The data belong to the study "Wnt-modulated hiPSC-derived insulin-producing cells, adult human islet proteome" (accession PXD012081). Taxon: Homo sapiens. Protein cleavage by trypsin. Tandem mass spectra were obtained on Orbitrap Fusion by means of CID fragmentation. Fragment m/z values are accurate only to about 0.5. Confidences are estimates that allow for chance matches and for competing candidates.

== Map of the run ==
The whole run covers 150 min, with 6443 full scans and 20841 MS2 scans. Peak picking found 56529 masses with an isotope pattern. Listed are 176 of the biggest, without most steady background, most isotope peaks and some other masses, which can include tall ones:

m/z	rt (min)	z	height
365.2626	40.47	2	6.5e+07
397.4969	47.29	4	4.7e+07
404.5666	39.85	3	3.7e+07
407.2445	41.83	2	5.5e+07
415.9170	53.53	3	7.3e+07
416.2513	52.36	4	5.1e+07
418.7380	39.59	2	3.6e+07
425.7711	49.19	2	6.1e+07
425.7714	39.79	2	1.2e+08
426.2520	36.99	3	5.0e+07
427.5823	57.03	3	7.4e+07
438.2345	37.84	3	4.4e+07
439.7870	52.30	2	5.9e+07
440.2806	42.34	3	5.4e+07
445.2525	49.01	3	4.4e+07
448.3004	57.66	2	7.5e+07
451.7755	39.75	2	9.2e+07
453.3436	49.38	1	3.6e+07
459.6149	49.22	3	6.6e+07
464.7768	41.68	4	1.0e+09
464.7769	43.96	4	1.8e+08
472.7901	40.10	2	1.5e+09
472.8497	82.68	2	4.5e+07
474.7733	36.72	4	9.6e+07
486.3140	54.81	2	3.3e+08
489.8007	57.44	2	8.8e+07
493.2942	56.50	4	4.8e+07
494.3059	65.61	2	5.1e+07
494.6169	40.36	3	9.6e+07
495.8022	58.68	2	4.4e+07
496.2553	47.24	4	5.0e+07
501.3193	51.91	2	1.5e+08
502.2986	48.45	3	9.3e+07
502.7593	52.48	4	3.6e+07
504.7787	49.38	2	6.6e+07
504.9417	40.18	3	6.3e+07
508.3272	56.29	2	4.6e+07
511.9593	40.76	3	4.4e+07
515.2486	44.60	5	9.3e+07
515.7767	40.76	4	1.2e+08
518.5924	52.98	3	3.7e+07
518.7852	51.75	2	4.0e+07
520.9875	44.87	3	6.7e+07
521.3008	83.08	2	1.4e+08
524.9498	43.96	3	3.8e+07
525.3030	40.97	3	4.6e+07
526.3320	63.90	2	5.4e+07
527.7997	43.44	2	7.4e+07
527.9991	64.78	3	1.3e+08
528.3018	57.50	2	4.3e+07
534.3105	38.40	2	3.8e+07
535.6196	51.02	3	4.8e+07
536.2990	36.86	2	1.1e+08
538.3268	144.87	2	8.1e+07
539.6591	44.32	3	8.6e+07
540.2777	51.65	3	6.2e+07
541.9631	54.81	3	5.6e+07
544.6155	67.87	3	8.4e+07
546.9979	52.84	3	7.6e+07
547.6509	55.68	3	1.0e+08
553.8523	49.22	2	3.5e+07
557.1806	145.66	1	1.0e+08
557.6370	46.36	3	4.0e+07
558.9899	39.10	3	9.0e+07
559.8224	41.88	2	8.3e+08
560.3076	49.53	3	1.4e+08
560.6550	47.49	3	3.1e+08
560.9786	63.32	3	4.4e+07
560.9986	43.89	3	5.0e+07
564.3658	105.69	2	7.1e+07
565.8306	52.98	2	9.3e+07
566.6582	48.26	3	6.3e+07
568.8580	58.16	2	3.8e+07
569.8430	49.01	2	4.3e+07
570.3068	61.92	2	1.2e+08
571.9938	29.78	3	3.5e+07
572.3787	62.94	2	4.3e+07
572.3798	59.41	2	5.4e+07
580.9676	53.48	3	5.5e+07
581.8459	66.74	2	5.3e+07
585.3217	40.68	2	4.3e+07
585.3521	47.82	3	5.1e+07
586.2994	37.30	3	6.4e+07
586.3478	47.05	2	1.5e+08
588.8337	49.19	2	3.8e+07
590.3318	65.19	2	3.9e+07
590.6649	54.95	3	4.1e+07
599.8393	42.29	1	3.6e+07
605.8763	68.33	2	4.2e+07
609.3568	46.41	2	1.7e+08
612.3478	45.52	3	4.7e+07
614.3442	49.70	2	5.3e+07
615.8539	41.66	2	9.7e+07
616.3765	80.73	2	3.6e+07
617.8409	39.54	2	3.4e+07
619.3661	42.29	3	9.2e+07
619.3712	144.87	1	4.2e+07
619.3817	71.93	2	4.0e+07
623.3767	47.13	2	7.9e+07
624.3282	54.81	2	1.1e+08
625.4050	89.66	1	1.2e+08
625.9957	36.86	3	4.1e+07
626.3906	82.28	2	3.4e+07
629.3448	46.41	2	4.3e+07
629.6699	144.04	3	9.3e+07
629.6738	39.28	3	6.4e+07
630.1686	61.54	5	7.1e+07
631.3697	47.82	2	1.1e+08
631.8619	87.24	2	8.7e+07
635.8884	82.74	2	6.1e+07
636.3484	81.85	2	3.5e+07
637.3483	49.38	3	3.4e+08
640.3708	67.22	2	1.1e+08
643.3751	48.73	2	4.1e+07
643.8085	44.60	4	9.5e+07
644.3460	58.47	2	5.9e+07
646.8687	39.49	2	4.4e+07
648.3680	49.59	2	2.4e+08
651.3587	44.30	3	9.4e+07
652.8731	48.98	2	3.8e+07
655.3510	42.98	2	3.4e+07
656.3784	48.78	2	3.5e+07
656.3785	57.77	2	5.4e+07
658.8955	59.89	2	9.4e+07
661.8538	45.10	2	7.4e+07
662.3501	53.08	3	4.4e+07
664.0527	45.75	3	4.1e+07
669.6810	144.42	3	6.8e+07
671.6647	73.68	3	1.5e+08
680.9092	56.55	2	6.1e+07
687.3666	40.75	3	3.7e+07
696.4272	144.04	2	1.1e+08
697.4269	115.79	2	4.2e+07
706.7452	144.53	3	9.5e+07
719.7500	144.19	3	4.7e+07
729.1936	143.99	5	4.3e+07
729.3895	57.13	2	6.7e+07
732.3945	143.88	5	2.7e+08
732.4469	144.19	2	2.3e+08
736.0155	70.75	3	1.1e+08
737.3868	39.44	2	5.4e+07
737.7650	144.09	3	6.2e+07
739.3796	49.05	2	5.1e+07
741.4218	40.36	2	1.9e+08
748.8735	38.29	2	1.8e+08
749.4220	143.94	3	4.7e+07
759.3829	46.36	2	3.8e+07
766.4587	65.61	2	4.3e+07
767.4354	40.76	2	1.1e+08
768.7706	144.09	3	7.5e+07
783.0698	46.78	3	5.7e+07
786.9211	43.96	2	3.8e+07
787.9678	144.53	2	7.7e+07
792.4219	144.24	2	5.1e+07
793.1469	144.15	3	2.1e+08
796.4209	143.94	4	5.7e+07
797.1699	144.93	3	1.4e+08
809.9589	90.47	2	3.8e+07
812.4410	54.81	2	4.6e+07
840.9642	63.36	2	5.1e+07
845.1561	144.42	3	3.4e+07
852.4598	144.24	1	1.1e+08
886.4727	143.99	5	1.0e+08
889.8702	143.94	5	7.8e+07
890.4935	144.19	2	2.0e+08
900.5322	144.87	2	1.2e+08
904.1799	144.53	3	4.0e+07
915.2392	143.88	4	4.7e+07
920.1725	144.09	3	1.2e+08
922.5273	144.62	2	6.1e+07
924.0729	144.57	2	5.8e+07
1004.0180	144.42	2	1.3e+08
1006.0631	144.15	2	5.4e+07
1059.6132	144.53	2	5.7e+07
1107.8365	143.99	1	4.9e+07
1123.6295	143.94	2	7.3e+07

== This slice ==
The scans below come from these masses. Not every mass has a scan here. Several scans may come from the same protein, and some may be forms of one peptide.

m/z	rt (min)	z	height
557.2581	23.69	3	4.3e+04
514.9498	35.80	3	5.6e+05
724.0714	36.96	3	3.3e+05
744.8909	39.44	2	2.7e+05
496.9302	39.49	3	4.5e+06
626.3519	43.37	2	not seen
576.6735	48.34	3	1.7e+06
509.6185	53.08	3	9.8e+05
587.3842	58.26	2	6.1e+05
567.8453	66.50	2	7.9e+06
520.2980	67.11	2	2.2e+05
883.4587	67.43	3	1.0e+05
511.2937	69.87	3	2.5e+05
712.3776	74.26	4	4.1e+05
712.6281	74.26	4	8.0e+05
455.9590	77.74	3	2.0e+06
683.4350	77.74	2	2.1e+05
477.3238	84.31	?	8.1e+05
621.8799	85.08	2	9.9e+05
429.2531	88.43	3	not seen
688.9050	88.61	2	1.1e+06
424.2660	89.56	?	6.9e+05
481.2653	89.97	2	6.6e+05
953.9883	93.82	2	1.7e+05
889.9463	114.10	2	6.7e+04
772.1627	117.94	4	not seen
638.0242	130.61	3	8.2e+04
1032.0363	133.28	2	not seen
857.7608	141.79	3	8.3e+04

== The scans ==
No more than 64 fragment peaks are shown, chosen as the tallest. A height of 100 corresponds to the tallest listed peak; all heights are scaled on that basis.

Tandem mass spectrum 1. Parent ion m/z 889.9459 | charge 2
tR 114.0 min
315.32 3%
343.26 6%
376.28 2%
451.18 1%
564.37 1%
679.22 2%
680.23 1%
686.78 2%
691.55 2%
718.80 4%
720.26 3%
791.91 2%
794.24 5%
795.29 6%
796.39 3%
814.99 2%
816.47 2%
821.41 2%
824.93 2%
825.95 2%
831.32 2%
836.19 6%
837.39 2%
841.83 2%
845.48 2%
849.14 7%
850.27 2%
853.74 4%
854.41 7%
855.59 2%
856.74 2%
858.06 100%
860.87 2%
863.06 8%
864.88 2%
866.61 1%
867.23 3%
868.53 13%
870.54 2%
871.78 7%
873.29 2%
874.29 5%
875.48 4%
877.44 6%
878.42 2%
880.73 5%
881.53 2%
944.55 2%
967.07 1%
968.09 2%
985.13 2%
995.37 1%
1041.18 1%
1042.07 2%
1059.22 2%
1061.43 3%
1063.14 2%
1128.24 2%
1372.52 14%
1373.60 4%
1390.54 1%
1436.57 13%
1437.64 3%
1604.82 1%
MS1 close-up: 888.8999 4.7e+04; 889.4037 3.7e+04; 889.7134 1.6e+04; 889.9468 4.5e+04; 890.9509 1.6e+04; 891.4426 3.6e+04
Candidate: [TMT6plex]-IPM[Oxidation]ETLETWEER
Estimated confidence: highly likely, 90%
From: R3H domain-containing protein 4 (R3HDM4, Q96D70)
Fragment ions: 1436.57: y11, 849.14: y6, 343.26: b1, 718.80: y11²⁺, 1437.64: y11+i, 720.26: y5, 315.32: a1, 850.27: y6+i

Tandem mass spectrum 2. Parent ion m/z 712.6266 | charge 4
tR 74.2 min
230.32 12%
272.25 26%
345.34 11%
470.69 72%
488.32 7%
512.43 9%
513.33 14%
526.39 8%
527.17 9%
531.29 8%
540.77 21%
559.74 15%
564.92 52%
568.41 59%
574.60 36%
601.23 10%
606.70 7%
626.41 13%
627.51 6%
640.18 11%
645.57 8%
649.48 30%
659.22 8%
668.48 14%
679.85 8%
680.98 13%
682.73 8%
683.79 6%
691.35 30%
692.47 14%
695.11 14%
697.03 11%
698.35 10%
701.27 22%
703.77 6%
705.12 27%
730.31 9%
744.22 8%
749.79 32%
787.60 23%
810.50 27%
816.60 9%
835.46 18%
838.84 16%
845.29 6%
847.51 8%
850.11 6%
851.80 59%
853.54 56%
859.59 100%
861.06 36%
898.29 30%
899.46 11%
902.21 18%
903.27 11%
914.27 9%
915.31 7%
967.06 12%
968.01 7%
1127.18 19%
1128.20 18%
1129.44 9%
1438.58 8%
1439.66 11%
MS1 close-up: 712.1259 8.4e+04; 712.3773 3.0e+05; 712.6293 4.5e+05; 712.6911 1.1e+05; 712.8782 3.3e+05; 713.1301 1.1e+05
Candidate: [TMT6plex]-DPALC[Carbamidomethyl]Q[Deamidated]HK[TMT6plex]PLTPQGDELSEPR
Estimated confidence: about even, 50%
Alternative assignments: [TMT6plex]-DPALC[Carbamidomethyl]QHK[TMT6plex]PLTPQGDELSEPR with an M+1 precursor (about even, 45%)
Deamidation and a 13C precursor both add about 1 Da.
From: Ubiquitin carboxyl-terminal hydrolase 32 (USP32, Q8NFA0)
Fragment ions (top candidate): 859.59: b19³⁺, 851.80: b11-H2O²⁺, 574.60: b11³⁺, 861.06: b11²⁺, 749.79: b16³⁺, 649.48: b13³⁺, 898.29: y14²⁺, 810.50: b10²⁺, 705.12: b8²⁺, 272.25: y2, 787.60: b17³⁺, 540.77: b10³⁺, 1127.18: y10, 902.21: y8, 668.48: b14³⁺, 967.06: y15²⁺, 903.27: y8+i, 601.23: y5, 730.31: y6, 816.60: b18³⁺, 1438.58: y13, 488.32: y4, 845.29: y7

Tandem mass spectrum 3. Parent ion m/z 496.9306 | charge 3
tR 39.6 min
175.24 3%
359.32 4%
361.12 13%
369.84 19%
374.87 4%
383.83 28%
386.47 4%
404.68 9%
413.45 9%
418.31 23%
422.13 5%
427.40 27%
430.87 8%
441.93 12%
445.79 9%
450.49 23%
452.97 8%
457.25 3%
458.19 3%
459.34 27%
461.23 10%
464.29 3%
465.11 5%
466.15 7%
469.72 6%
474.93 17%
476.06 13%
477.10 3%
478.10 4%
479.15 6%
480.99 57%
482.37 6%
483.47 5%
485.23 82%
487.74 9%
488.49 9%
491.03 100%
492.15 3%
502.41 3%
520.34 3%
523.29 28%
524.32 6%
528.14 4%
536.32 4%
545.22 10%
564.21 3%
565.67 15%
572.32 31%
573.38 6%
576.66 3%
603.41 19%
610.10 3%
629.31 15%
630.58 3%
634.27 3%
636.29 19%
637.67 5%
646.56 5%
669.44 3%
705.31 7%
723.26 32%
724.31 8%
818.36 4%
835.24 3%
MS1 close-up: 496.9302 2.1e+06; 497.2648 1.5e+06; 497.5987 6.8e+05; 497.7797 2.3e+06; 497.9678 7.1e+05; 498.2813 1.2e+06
Candidate: [TMT6plex]-NLN[Deamidated]GHSIGQYR
Estimated confidence: highly likely, 95%
From: Methionine aminopeptidase 2 (METAP2, P50579)
Fragment ions: 491.03: precursor-H2O³⁺, 723.26: y6, 572.32: b3, 383.83: b5²⁺, 523.29: y4, 459.34: y8²⁺, 427.40: b6²⁺, 418.31: b6-H2O²⁺, 636.29: y5, 474.93: b7-H2O²⁺, 629.31: b4, 430.87: y7²⁺, 724.31: y6+i, 705.31: y6-H2O, 466.15: y3, 524.32: y4+i, 457.25: b2

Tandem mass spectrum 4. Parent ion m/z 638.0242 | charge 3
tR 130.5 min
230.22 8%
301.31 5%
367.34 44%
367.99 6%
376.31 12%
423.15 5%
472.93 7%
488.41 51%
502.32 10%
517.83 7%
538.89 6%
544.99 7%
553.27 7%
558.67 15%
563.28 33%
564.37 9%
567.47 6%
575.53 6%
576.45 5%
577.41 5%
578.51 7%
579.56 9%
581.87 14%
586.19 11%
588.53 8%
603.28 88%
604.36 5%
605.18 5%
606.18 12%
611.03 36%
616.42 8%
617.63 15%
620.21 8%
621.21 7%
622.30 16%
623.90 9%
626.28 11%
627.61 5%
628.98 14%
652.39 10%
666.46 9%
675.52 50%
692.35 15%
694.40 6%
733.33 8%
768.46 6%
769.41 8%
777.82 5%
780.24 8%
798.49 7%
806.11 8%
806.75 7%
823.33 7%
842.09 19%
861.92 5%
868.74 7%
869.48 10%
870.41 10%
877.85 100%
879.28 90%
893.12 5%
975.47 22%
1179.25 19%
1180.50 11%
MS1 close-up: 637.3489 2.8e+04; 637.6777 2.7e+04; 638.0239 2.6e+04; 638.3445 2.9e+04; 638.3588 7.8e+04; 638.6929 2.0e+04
Candidate: [TMT6plex]-AFDEWWDK[TMT6plex]K[TMT6plex]
Estimated confidence: almost certain, 99%
From: Histone-lysine N-methyltransferase SETD1B (SETD1B, Q9UPS6)
Fragment ions: 675.52: y6²⁺, 367.34: y2²⁺, 611.03: y5²⁺, 563.28: b3, 692.35: b4, 376.31: y1, 564.37: b3+i, 666.46: y6-H2O²⁺, 733.33: y2 or y7²⁺, 517.83: y4²⁺, 806.75: y8²⁺, 301.31: b1

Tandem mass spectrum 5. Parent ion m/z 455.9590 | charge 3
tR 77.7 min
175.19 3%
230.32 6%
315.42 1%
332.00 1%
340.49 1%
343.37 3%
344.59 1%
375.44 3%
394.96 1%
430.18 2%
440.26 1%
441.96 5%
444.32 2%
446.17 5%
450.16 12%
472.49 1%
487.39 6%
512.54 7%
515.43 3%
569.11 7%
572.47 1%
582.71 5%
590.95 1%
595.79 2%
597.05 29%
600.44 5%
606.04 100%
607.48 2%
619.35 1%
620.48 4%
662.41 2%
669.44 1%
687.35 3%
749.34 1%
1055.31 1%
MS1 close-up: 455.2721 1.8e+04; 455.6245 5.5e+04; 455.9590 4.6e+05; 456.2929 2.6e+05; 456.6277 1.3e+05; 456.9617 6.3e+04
Candidate: [TMT6plex]-LSGLSFK[TMT6plex]R
Estimated confidence: almost certain, 99%
From: MARCKS-related protein (MARCKSL1, P49006)
Fragment ions: 450.16: precursor-H2O³⁺, 512.54: y7²⁺, 487.39: b3, 600.44: b4, 515.43: y2-NH3, 175.19: y1, 343.37: b1, 687.35: b5

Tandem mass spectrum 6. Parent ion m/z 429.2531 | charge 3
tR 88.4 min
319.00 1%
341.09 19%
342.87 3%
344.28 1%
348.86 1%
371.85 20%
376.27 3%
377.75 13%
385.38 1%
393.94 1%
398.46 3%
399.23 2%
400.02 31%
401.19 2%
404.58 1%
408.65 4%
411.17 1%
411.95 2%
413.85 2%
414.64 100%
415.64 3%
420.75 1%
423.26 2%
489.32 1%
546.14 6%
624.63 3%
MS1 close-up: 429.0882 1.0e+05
Candidate: no confident match

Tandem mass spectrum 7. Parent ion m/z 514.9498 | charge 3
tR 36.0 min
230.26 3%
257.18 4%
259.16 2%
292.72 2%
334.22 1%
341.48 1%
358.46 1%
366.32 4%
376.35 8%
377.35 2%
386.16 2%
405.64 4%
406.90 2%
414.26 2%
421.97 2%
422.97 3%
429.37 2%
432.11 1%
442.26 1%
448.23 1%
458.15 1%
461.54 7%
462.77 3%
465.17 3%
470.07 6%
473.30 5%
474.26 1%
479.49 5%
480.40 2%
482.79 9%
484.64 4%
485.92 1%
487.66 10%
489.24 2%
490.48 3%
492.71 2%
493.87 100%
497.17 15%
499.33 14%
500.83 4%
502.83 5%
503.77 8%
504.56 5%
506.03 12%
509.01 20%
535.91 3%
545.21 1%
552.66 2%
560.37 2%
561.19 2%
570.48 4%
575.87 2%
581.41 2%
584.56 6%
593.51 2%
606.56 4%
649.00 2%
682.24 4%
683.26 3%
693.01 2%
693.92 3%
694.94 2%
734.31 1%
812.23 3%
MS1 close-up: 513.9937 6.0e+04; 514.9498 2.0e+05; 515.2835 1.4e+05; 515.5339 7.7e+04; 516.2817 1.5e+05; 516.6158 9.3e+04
Candidate: [TMT6plex]-GGEPLEM[Oxidation]AHK[TMT6plex]
Estimated confidence: almost certain, 99%
From: Copper-transporting ATPase 1 (ATP7A, Q04656)
Fragment ions: 509.01: precursor-H2O³⁺, 487.66: y6²⁺, 376.35: y1, 473.30: b3, 570.48: b4, 535.91: y7²⁺, 377.35: y1+i, 474.26: b3+i

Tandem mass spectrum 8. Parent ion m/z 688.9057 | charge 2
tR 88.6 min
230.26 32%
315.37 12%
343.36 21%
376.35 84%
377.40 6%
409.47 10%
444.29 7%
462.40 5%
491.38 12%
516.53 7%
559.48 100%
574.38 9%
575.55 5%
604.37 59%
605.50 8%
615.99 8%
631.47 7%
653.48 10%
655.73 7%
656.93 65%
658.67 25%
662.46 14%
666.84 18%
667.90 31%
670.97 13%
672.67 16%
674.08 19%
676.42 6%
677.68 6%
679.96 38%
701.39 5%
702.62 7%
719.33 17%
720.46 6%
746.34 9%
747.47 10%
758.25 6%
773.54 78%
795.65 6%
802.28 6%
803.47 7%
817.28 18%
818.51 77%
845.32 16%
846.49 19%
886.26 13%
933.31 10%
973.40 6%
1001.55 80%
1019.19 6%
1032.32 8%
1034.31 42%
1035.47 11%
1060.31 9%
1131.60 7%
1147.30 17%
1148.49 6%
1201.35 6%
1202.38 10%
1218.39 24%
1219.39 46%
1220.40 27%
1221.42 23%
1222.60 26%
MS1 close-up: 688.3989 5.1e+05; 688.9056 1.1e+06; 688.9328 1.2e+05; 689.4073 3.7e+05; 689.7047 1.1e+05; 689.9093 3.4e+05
Candidate: [TMT6plex]-ITDVDIDK[TMT6plex]
Estimated confidence: almost certain, 99%
From: Mediator of RNA polymerase II transcription subunit 16 (MED16, Q9Y2X0)
Fragment ions: 559.48: b3, 376.35: y1, 1001.55: b7, 773.54: b5, 818.51: y5, 604.37: y3, 1034.31: y7, 679.96: precursor-H2O²⁺, 658.67: b4, 343.36: b1, 719.33: y4, 315.37: a1, 491.38: y2, 1035.47: y7+i, 933.31: y6, 605.50: y3+i, 444.29: b2, 702.62: y4-NH3, 377.40: y1+i, 720.46: y4+i, 701.39: y4-H2O

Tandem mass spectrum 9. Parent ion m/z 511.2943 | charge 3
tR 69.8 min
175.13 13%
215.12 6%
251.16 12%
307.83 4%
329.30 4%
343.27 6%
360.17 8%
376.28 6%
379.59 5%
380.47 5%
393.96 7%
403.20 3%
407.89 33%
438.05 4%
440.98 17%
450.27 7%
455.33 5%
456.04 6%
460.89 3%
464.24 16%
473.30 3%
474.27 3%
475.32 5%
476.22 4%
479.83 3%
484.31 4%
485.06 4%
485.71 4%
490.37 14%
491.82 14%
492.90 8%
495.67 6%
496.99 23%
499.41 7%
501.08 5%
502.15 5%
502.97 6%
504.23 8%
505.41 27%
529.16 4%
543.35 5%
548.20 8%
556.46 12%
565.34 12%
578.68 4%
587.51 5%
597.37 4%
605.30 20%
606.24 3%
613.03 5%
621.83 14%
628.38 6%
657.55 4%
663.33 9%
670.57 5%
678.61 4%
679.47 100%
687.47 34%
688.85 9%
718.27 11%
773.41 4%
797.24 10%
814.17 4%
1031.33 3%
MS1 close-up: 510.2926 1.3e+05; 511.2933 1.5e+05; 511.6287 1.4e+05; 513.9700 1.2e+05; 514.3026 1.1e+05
Candidate: [TMT6plex]-RDLAEITTLDR
Estimated confidence: almost certain, 99%
From: Endoplasmic reticulum resident protein 44 (ERP44, Q9BS26)
Fragment ions: 679.47: b10²⁺, 407.89: b5²⁺, 505.41: precursor-H2O³⁺, 605.30: y5, 464.24: b6²⁺, 621.83: b9²⁺, 175.13: y1, 556.46: b8-H2O²⁺, 251.16: b2²⁺, 718.27: y6, 504.23: y4, 360.17: y6²⁺, 484.31: b2-NH3, 597.37: b3-NH3, 473.30: a2, 403.20: y3, 606.24: y5+i

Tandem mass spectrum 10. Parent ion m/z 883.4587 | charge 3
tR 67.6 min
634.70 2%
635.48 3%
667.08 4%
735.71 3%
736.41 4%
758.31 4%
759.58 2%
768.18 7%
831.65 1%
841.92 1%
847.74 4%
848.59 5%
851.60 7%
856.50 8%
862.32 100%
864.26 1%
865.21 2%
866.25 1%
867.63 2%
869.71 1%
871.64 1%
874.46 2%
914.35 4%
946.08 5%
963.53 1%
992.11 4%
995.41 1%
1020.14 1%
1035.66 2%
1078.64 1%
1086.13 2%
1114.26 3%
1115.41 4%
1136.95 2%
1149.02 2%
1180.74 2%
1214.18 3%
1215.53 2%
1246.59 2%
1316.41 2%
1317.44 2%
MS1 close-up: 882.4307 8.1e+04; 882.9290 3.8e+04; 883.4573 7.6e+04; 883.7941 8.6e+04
Candidate: [TMT6plex]-M[Oxidation]TTSPPK[TMT6plex]DSDQLDVIQENR
Estimated confidence: almost certain, 99%
From: E3 ubiquitin-protein ligase UBR4 (UBR4, Q5T4S7)
Fragment ions: 946.08: b13²⁺, 758.31: y6, 992.11: y15²⁺, 1114.26: y9, 1180.74: b17²⁺, 1316.41: y11, 1035.66: y16²⁺, 1317.44: y11+i

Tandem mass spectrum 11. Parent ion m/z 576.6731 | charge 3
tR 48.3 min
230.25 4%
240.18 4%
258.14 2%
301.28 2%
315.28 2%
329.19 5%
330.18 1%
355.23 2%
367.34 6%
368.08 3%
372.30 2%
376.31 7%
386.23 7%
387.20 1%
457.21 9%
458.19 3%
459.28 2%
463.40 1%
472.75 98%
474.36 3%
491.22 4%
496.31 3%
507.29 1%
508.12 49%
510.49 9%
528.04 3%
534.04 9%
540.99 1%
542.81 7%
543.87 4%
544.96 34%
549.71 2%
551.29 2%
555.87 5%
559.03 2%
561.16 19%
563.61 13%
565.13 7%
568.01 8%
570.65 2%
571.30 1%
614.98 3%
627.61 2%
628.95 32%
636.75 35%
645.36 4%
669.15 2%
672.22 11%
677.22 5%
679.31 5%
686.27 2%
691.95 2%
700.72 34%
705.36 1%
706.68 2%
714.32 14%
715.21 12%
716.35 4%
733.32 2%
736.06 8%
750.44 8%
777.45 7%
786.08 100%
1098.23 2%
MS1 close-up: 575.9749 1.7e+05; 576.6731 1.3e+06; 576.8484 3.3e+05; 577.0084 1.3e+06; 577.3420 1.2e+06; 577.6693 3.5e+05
Candidate: [Acetyl]-SQAGAQEAPIK[TMT6plex]K[TMT6plex]
Estimated confidence: almost certain, 99%
From: Musculoskeletal embryonic nuclear protein 1 (MUSTN1, Q8IVN3)
Fragment ions: 472.75: y4²⁺, 508.12: y5²⁺, 636.75: y7²⁺, 700.72: y9²⁺, 714.32: b7, 563.61: y6-H2O²⁺, 672.22: y8²⁺, 534.04: y11³⁺, 457.21: b5, 736.06: y10²⁺, 386.23: b4, 376.31: y1, 367.34: y2²⁺, 329.19: b3, 240.18: b2-H2O, 458.19: b5+i, 258.14: b2, 387.20: b4+i

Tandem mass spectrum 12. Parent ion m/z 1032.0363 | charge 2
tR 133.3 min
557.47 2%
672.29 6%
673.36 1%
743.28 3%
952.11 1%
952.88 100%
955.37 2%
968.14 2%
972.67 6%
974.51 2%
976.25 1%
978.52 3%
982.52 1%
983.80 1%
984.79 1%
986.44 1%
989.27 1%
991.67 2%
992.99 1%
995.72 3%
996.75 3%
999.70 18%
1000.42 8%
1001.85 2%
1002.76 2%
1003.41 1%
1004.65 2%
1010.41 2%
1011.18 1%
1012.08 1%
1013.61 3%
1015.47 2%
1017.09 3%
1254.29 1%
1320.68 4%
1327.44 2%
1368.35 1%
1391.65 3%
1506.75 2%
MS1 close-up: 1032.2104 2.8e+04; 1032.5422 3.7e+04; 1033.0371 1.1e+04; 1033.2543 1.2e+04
Candidate: [TMT6plex]-VLDDAPPGTQEYIM[Oxidation]LR
Estimated confidence: highly likely, 85%
Alternative assignments: other (less likely, 15%)
From: Isoform 3 of Fibroblast growth factor 13 (FGF13, Q92913-3)
Fragment ions: 672.29: b4, 1320.68: y11, 1391.65: y12, 743.28: b5, 673.36: b4+i

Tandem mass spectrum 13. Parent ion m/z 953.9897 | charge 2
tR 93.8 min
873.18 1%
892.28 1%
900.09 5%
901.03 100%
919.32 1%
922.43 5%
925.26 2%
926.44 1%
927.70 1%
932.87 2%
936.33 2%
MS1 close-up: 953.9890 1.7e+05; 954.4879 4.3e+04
Candidate: unassigned

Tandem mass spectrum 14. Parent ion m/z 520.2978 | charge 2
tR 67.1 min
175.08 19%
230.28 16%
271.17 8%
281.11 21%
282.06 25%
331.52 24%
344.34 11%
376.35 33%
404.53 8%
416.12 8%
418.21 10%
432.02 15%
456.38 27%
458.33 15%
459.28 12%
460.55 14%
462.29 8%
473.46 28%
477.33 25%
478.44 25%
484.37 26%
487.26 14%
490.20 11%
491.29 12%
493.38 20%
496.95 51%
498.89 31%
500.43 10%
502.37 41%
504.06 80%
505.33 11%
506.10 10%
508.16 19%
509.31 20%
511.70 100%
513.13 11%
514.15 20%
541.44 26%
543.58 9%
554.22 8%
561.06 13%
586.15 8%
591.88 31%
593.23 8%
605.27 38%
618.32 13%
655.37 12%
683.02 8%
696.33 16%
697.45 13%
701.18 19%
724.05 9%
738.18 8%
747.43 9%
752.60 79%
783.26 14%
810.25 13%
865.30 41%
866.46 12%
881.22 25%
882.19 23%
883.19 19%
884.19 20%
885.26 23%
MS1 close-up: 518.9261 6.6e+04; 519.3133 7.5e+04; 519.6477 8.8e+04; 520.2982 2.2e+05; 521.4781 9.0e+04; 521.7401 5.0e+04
Candidate: [TMT6plex]-NGGFFLR
Estimated confidence: highly likely, 95%
From: Fibroblast growth factor 2 (FGF2, P09038)
Fragment ions: 752.60: b5, 865.30: b6, 605.27: b4, 175.08: y1, 696.33: y6, 458.33: b3, 866.46: b6+i, 344.34: b1, 418.21: y3-NH3, 271.17: y2-NH3

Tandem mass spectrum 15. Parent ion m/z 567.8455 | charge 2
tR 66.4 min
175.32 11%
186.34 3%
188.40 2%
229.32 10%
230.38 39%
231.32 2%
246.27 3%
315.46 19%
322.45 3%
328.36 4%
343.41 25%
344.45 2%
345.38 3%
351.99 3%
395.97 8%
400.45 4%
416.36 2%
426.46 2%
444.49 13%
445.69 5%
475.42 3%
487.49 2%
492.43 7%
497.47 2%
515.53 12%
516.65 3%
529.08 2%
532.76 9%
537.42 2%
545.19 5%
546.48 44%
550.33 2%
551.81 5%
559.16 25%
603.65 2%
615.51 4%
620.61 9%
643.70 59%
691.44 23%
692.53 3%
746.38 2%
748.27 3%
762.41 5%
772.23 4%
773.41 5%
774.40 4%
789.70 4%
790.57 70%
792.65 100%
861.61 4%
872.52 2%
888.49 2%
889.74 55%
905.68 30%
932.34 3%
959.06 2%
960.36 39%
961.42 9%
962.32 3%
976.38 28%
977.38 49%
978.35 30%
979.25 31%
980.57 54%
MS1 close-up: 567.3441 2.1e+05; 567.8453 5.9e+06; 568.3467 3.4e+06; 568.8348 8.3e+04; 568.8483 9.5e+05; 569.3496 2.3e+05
Candidate: [TMT6plex]-LTAQFVAR
Estimated confidence: almost certain, 99%
From: Splicing factor 3A subunit 1 (SF3A1, Q15459)
Fragment ions: 792.65: y7, 790.57: b5, 643.70: b4, 889.74: b6, 343.41: b1, 559.16: precursor-H2O²⁺, 691.44: y6, 315.46: a1, 444.49: b2, 515.53: b3, 175.32: y1, 229.32: y2-NH3, 620.61: y5, 492.43: y4, 328.36: y3-NH3, 692.53: y6+i, 475.42: y4-NH3, 246.27: y2, 345.38: y3, 516.65: b3+i, 487.49: a3, 426.46: b2-H2O, 497.47: b3-H2O

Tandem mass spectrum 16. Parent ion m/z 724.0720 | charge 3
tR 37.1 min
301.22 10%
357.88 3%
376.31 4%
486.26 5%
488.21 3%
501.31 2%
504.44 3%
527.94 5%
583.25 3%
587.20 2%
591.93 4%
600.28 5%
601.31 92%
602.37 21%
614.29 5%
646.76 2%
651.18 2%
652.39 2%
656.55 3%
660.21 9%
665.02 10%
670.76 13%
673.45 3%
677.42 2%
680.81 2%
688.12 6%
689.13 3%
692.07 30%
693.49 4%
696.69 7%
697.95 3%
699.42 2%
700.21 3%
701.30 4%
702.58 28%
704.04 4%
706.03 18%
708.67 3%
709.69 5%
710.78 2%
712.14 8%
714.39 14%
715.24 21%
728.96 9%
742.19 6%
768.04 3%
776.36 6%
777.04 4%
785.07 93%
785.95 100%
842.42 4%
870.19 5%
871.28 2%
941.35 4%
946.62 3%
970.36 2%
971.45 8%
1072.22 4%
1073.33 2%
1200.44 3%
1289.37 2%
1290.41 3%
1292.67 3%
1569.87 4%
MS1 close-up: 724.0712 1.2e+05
Candidate: [TMT6plex]-QQQQQTTQQQLPQK[TMT6plex]
Estimated confidence: almost certain, 99%
From: Splicing factor 3A subunit 1 (SF3A1, Q15459)
Fragment ions: 785.07: b11²⁺, 601.31: y3, 602.37: y3+i, 715.24: y10²⁺, 706.03: y10-H2O²⁺, 714.39: y4, 301.22: y3²⁺, 665.02: b9²⁺, 728.96: b10²⁺, 971.45: b6, 742.19: b4, 776.36: b11-H2O²⁺, 600.28: y8²⁺, 614.29: b3, 376.31: y1, 842.42: y5, 1569.87: b11, 1200.44: b8

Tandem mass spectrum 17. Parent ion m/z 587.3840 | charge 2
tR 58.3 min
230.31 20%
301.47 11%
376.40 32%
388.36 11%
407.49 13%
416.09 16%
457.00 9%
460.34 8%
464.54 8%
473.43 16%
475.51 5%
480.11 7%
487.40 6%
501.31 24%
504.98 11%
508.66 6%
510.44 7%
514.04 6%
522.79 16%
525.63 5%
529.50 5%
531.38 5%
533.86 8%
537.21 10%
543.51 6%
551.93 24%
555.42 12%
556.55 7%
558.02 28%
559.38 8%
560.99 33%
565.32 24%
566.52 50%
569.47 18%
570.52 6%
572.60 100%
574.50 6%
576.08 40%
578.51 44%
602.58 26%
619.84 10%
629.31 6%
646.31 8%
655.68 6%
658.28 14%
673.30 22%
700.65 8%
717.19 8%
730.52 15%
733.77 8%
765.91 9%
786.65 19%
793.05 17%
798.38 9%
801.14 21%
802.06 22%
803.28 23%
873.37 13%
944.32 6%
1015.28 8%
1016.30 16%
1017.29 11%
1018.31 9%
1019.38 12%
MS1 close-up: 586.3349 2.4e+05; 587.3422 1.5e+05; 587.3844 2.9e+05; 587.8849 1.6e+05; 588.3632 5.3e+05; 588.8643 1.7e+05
Candidate: [TMT6plex]-ASLTPVK[TMT6plex]
Estimated confidence: about even, 50%
Alternative assignments: [TMT6plex]-ASITPVK[TMT6plex] (about even, 50%)
These differ only by I and L, which have the same mass.
From: Histone-lysine N-methyltransferase SETD1B (SETD1B, Q9UPS6) (or a close relative)
Fragment ions (top candidate): 572.60: y3, 578.51: precursor-H2O²⁺, 376.40: y1, 602.58: b4, 501.31: b3, 786.65: y5, 473.43: a3, 555.42: y3-NH3, 388.36: b2, 301.47: b1, 655.68: y4-H2O, 574.50: a4, 475.51: y2

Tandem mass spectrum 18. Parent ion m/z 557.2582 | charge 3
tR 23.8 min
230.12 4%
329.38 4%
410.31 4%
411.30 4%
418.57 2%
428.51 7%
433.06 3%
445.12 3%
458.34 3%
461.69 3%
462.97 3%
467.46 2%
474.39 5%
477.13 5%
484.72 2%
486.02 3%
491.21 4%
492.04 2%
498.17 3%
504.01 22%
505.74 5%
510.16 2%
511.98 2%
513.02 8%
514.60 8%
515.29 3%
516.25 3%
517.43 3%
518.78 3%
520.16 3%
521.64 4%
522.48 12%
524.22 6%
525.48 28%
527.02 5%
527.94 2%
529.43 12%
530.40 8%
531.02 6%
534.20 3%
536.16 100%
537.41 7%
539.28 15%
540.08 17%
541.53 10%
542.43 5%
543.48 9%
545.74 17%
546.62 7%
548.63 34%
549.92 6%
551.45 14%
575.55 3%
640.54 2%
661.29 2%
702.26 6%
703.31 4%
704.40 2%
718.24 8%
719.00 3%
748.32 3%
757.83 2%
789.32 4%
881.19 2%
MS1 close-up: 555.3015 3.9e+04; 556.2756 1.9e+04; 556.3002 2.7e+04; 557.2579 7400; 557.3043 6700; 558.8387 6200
Candidate: [TMT6plex]-ETNSGYSGM[Oxidation]WHR
Estimated confidence: almost certain, 98%
From: Exostosin-like 2 (EXTL2, Q9UBQ6)
Fragment ions: 548.63: y9²⁺, 540.08: y9-H2O²⁺ or y9-NH3²⁺, 551.45: precursor-H2O³⁺, 718.24: b5, 702.26: y5, 789.32: y6, 498.17: y3, 661.29: b4

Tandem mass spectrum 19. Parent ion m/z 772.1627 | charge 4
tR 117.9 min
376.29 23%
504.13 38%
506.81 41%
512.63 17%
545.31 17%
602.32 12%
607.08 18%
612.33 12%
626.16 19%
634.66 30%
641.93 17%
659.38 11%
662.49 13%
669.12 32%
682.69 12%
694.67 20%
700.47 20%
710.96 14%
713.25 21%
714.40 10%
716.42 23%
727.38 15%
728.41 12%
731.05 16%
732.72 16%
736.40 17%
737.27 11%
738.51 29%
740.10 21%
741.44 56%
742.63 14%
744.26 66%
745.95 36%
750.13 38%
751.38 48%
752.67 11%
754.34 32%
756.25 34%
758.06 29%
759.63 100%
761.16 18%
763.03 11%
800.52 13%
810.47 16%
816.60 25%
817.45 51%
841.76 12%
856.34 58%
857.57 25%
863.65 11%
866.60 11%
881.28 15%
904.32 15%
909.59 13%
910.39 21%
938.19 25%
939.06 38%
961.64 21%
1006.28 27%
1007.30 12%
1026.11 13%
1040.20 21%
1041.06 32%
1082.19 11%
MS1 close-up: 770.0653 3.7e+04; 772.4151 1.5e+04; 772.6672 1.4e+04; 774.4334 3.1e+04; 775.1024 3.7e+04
Candidate: [TMT6plex]-GVLLEDPEQGGEDPGK[TMT6plex]PSDAM[Oxidation]LK[TMT6plex]
Estimated confidence: almost certain, 99%
From: Phosphatase and actin regulator 4 (PHACTR4, Q8IZ21)
Fragment ions: 759.63: y10²⁺, 744.26: y17³⁺, 856.34: b6, 741.44: b5, 817.45: y11²⁺, 1006.28: y7, 376.29: y1, 727.38: b12²⁺, 742.63: b5+i, 909.59: y6, 1007.30: y7+i, 612.33: b4

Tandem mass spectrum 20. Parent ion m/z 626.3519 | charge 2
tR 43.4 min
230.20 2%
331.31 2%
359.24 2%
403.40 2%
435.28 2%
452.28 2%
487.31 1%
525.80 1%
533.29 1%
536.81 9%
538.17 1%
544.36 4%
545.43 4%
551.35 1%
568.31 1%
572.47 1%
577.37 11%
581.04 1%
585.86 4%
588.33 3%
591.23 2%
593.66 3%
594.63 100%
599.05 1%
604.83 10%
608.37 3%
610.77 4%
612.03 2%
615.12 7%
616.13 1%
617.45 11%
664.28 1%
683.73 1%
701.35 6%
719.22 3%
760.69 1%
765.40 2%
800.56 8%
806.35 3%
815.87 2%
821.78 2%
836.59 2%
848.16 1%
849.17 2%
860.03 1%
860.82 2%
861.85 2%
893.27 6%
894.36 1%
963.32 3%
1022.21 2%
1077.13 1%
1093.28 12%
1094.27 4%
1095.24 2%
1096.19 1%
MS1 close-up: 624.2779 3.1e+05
Candidate: [TMT6plex]-EGATLVYGGR
Estimated confidence: highly likely, 90%
From: Mitochondrial 10-formyltetrahydrofolate dehydrogenase (ALDH1L2, Q3SY69)
Fragment ions: 617.45: precursor-H2O²⁺, 800.56: b6, 701.35: b5, 893.27: y9, 588.33: b4, 963.32: b7, 359.24: b1, 435.28: y4-NH3, 894.36: y9+i

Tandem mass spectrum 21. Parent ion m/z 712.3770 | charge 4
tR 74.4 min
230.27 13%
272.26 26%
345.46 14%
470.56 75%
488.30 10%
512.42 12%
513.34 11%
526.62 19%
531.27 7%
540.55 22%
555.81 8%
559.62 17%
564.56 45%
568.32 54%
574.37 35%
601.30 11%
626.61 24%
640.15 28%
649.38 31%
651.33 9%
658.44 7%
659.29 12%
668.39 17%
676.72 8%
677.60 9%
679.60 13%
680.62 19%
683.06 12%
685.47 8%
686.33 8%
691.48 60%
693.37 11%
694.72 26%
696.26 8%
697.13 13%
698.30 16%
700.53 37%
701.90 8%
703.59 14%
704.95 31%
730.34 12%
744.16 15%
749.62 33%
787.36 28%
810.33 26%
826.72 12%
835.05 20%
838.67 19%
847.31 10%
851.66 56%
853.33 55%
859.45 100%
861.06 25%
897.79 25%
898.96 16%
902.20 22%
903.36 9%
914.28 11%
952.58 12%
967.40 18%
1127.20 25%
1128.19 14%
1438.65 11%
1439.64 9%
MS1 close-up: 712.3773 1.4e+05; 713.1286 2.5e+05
Candidate: [TMT6plex]-DPALC[Carbamidomethyl]QHK[TMT6plex]PLTPQGDELSEPR
Estimated confidence: almost certain, 99%
From: Ubiquitin carboxyl-terminal hydrolase 32 (USP32, Q8NFA0)
Fragment ions: 859.45: b19³⁺, 851.66: b11-H2O²⁺, 564.56: y10²⁺, 574.37: b11³⁺, 749.62: b16³⁺, 704.95: b8²⁺, 649.38: b13³⁺, 787.36: b17³⁺, 810.33: b10²⁺ or b18-H2O³⁺, 272.26: y2, 902.20: y8, 540.55: b10³⁺, 835.05: y20³⁺, 967.40: y15²⁺, 730.34: y6, 1438.65: y13, 914.28: b6, 601.30: y5, 488.30: y4, 1439.64: y13+i, 903.36: y8+i

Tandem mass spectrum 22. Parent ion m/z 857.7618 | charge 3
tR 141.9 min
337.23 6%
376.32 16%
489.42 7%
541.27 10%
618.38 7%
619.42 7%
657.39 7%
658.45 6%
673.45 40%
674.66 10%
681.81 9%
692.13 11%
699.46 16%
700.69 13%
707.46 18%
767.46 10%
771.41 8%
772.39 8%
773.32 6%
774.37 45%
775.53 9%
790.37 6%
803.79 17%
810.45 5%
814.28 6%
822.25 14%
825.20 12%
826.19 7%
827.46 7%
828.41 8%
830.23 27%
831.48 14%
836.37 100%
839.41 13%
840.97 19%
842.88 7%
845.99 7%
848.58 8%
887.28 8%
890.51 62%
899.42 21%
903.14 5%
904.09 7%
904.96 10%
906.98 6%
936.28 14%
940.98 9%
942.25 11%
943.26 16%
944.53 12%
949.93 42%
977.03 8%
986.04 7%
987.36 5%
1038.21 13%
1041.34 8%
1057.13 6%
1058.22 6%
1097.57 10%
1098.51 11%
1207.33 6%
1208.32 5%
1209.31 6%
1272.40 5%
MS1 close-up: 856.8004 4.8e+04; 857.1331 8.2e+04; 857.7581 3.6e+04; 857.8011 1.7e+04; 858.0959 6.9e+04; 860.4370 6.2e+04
Candidate: no reliable match

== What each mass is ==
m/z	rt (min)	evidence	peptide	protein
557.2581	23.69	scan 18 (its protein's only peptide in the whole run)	[TMT6plex]-ETNSGYSGM[Oxidation]WHR	EXTL2 (rests on one peptide)
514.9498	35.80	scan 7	[TMT6plex]-GGEPLEM[Oxidation]AHK[TMT6plex]	ATP7A
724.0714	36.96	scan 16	[TMT6plex]-QQQQQTTQQQLPQK[TMT6plex]	SF3A1
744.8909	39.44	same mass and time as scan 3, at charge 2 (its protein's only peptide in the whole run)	[TMT6plex]-NLN[Deamidated]GHSIGQYR	METAP2 (rests on one peptide)
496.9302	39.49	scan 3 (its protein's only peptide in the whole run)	[TMT6plex]-NLN[Deamidated]GHSIGQYR	METAP2 (rests on one peptide)
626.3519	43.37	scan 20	[TMT6plex]-EGATLVYGGR	ALDH1L2
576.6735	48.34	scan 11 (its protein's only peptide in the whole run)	[Acetyl]-SQAGAQEAPIK[TMT6plex]K[TMT6plex]	MUSTN1 (rests on one peptide)
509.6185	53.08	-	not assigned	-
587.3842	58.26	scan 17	[TMT6plex]-ASLTPVK[TMT6plex] (I or L uncertain)	SETD1B (or a close relative)
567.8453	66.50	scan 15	[TMT6plex]-LTAQFVAR	SF3A1
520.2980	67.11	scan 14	[TMT6plex]-NGGFFLR	FGF2
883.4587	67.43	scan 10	[TMT6plex]-M[Oxidation]TTSPPK[TMT6plex]DSDQLDVIQENR	UBR4
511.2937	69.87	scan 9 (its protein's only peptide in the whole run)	[TMT6plex]-RDLAEITTLDR	ERP44 (rests on one peptide)
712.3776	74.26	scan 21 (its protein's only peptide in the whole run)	[TMT6plex]-DPALC[Carbamidomethyl]QHK[TMT6plex]PLTPQGDELSEPR	USP32 (rests on one peptide)
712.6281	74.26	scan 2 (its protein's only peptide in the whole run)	[TMT6plex]-DPALC[Carbamidomethyl]Q[Deamidated]HK[TMT6plex]PLTPQGDELSEPR (uncertain)	USP32 (rests on one peptide)
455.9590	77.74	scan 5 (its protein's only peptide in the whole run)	[TMT6plex]-LSGLSFK[TMT6plex]R	MARCKSL1 (rests on one peptide)
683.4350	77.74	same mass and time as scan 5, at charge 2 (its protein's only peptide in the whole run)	[TMT6plex]-LSGLSFK[TMT6plex]R	MARCKSL1 (rests on one peptide)
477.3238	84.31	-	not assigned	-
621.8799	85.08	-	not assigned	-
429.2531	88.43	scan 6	not assigned	-
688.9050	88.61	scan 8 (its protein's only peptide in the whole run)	[TMT6plex]-ITDVDIDK[TMT6plex]	MED16 (rests on one peptide)
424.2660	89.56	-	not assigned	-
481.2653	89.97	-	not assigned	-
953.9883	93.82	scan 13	not assigned	-
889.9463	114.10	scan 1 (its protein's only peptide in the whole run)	[TMT6plex]-IPM[Oxidation]ETLETWEER	R3HDM4 (rests on one peptide)
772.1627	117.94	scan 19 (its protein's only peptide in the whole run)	[TMT6plex]-GVLLEDPEQGGEDPGK[TMT6plex]PSDAM[Oxidation]LK[TMT6plex]	PHACTR4 (rests on one peptide)
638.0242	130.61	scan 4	[TMT6plex]-AFDEWWDK[TMT6plex]K[TMT6plex]	SETD1B
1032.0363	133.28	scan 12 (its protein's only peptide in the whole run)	[TMT6plex]-VLDDAPPGTQEYIM[Oxidation]LR	FGF13 (rests on one peptide)
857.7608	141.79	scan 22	not assigned	-

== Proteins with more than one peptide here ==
- Scans 4 and 17: 2 peptides of Histone-lysine N-methyltransferase SETD1B (SETD1B, Q9UPS6). These scans cover residues 892-900 and 906-912 of its 1966 residues. 1 of the peptides could also come from a close relative.
- Scans 15 and 16: 2 peptides of Splicing factor 3A subunit 1 (SF3A1, Q15459). These scans cover residues 118-131 and 169-176 of its 793 residues.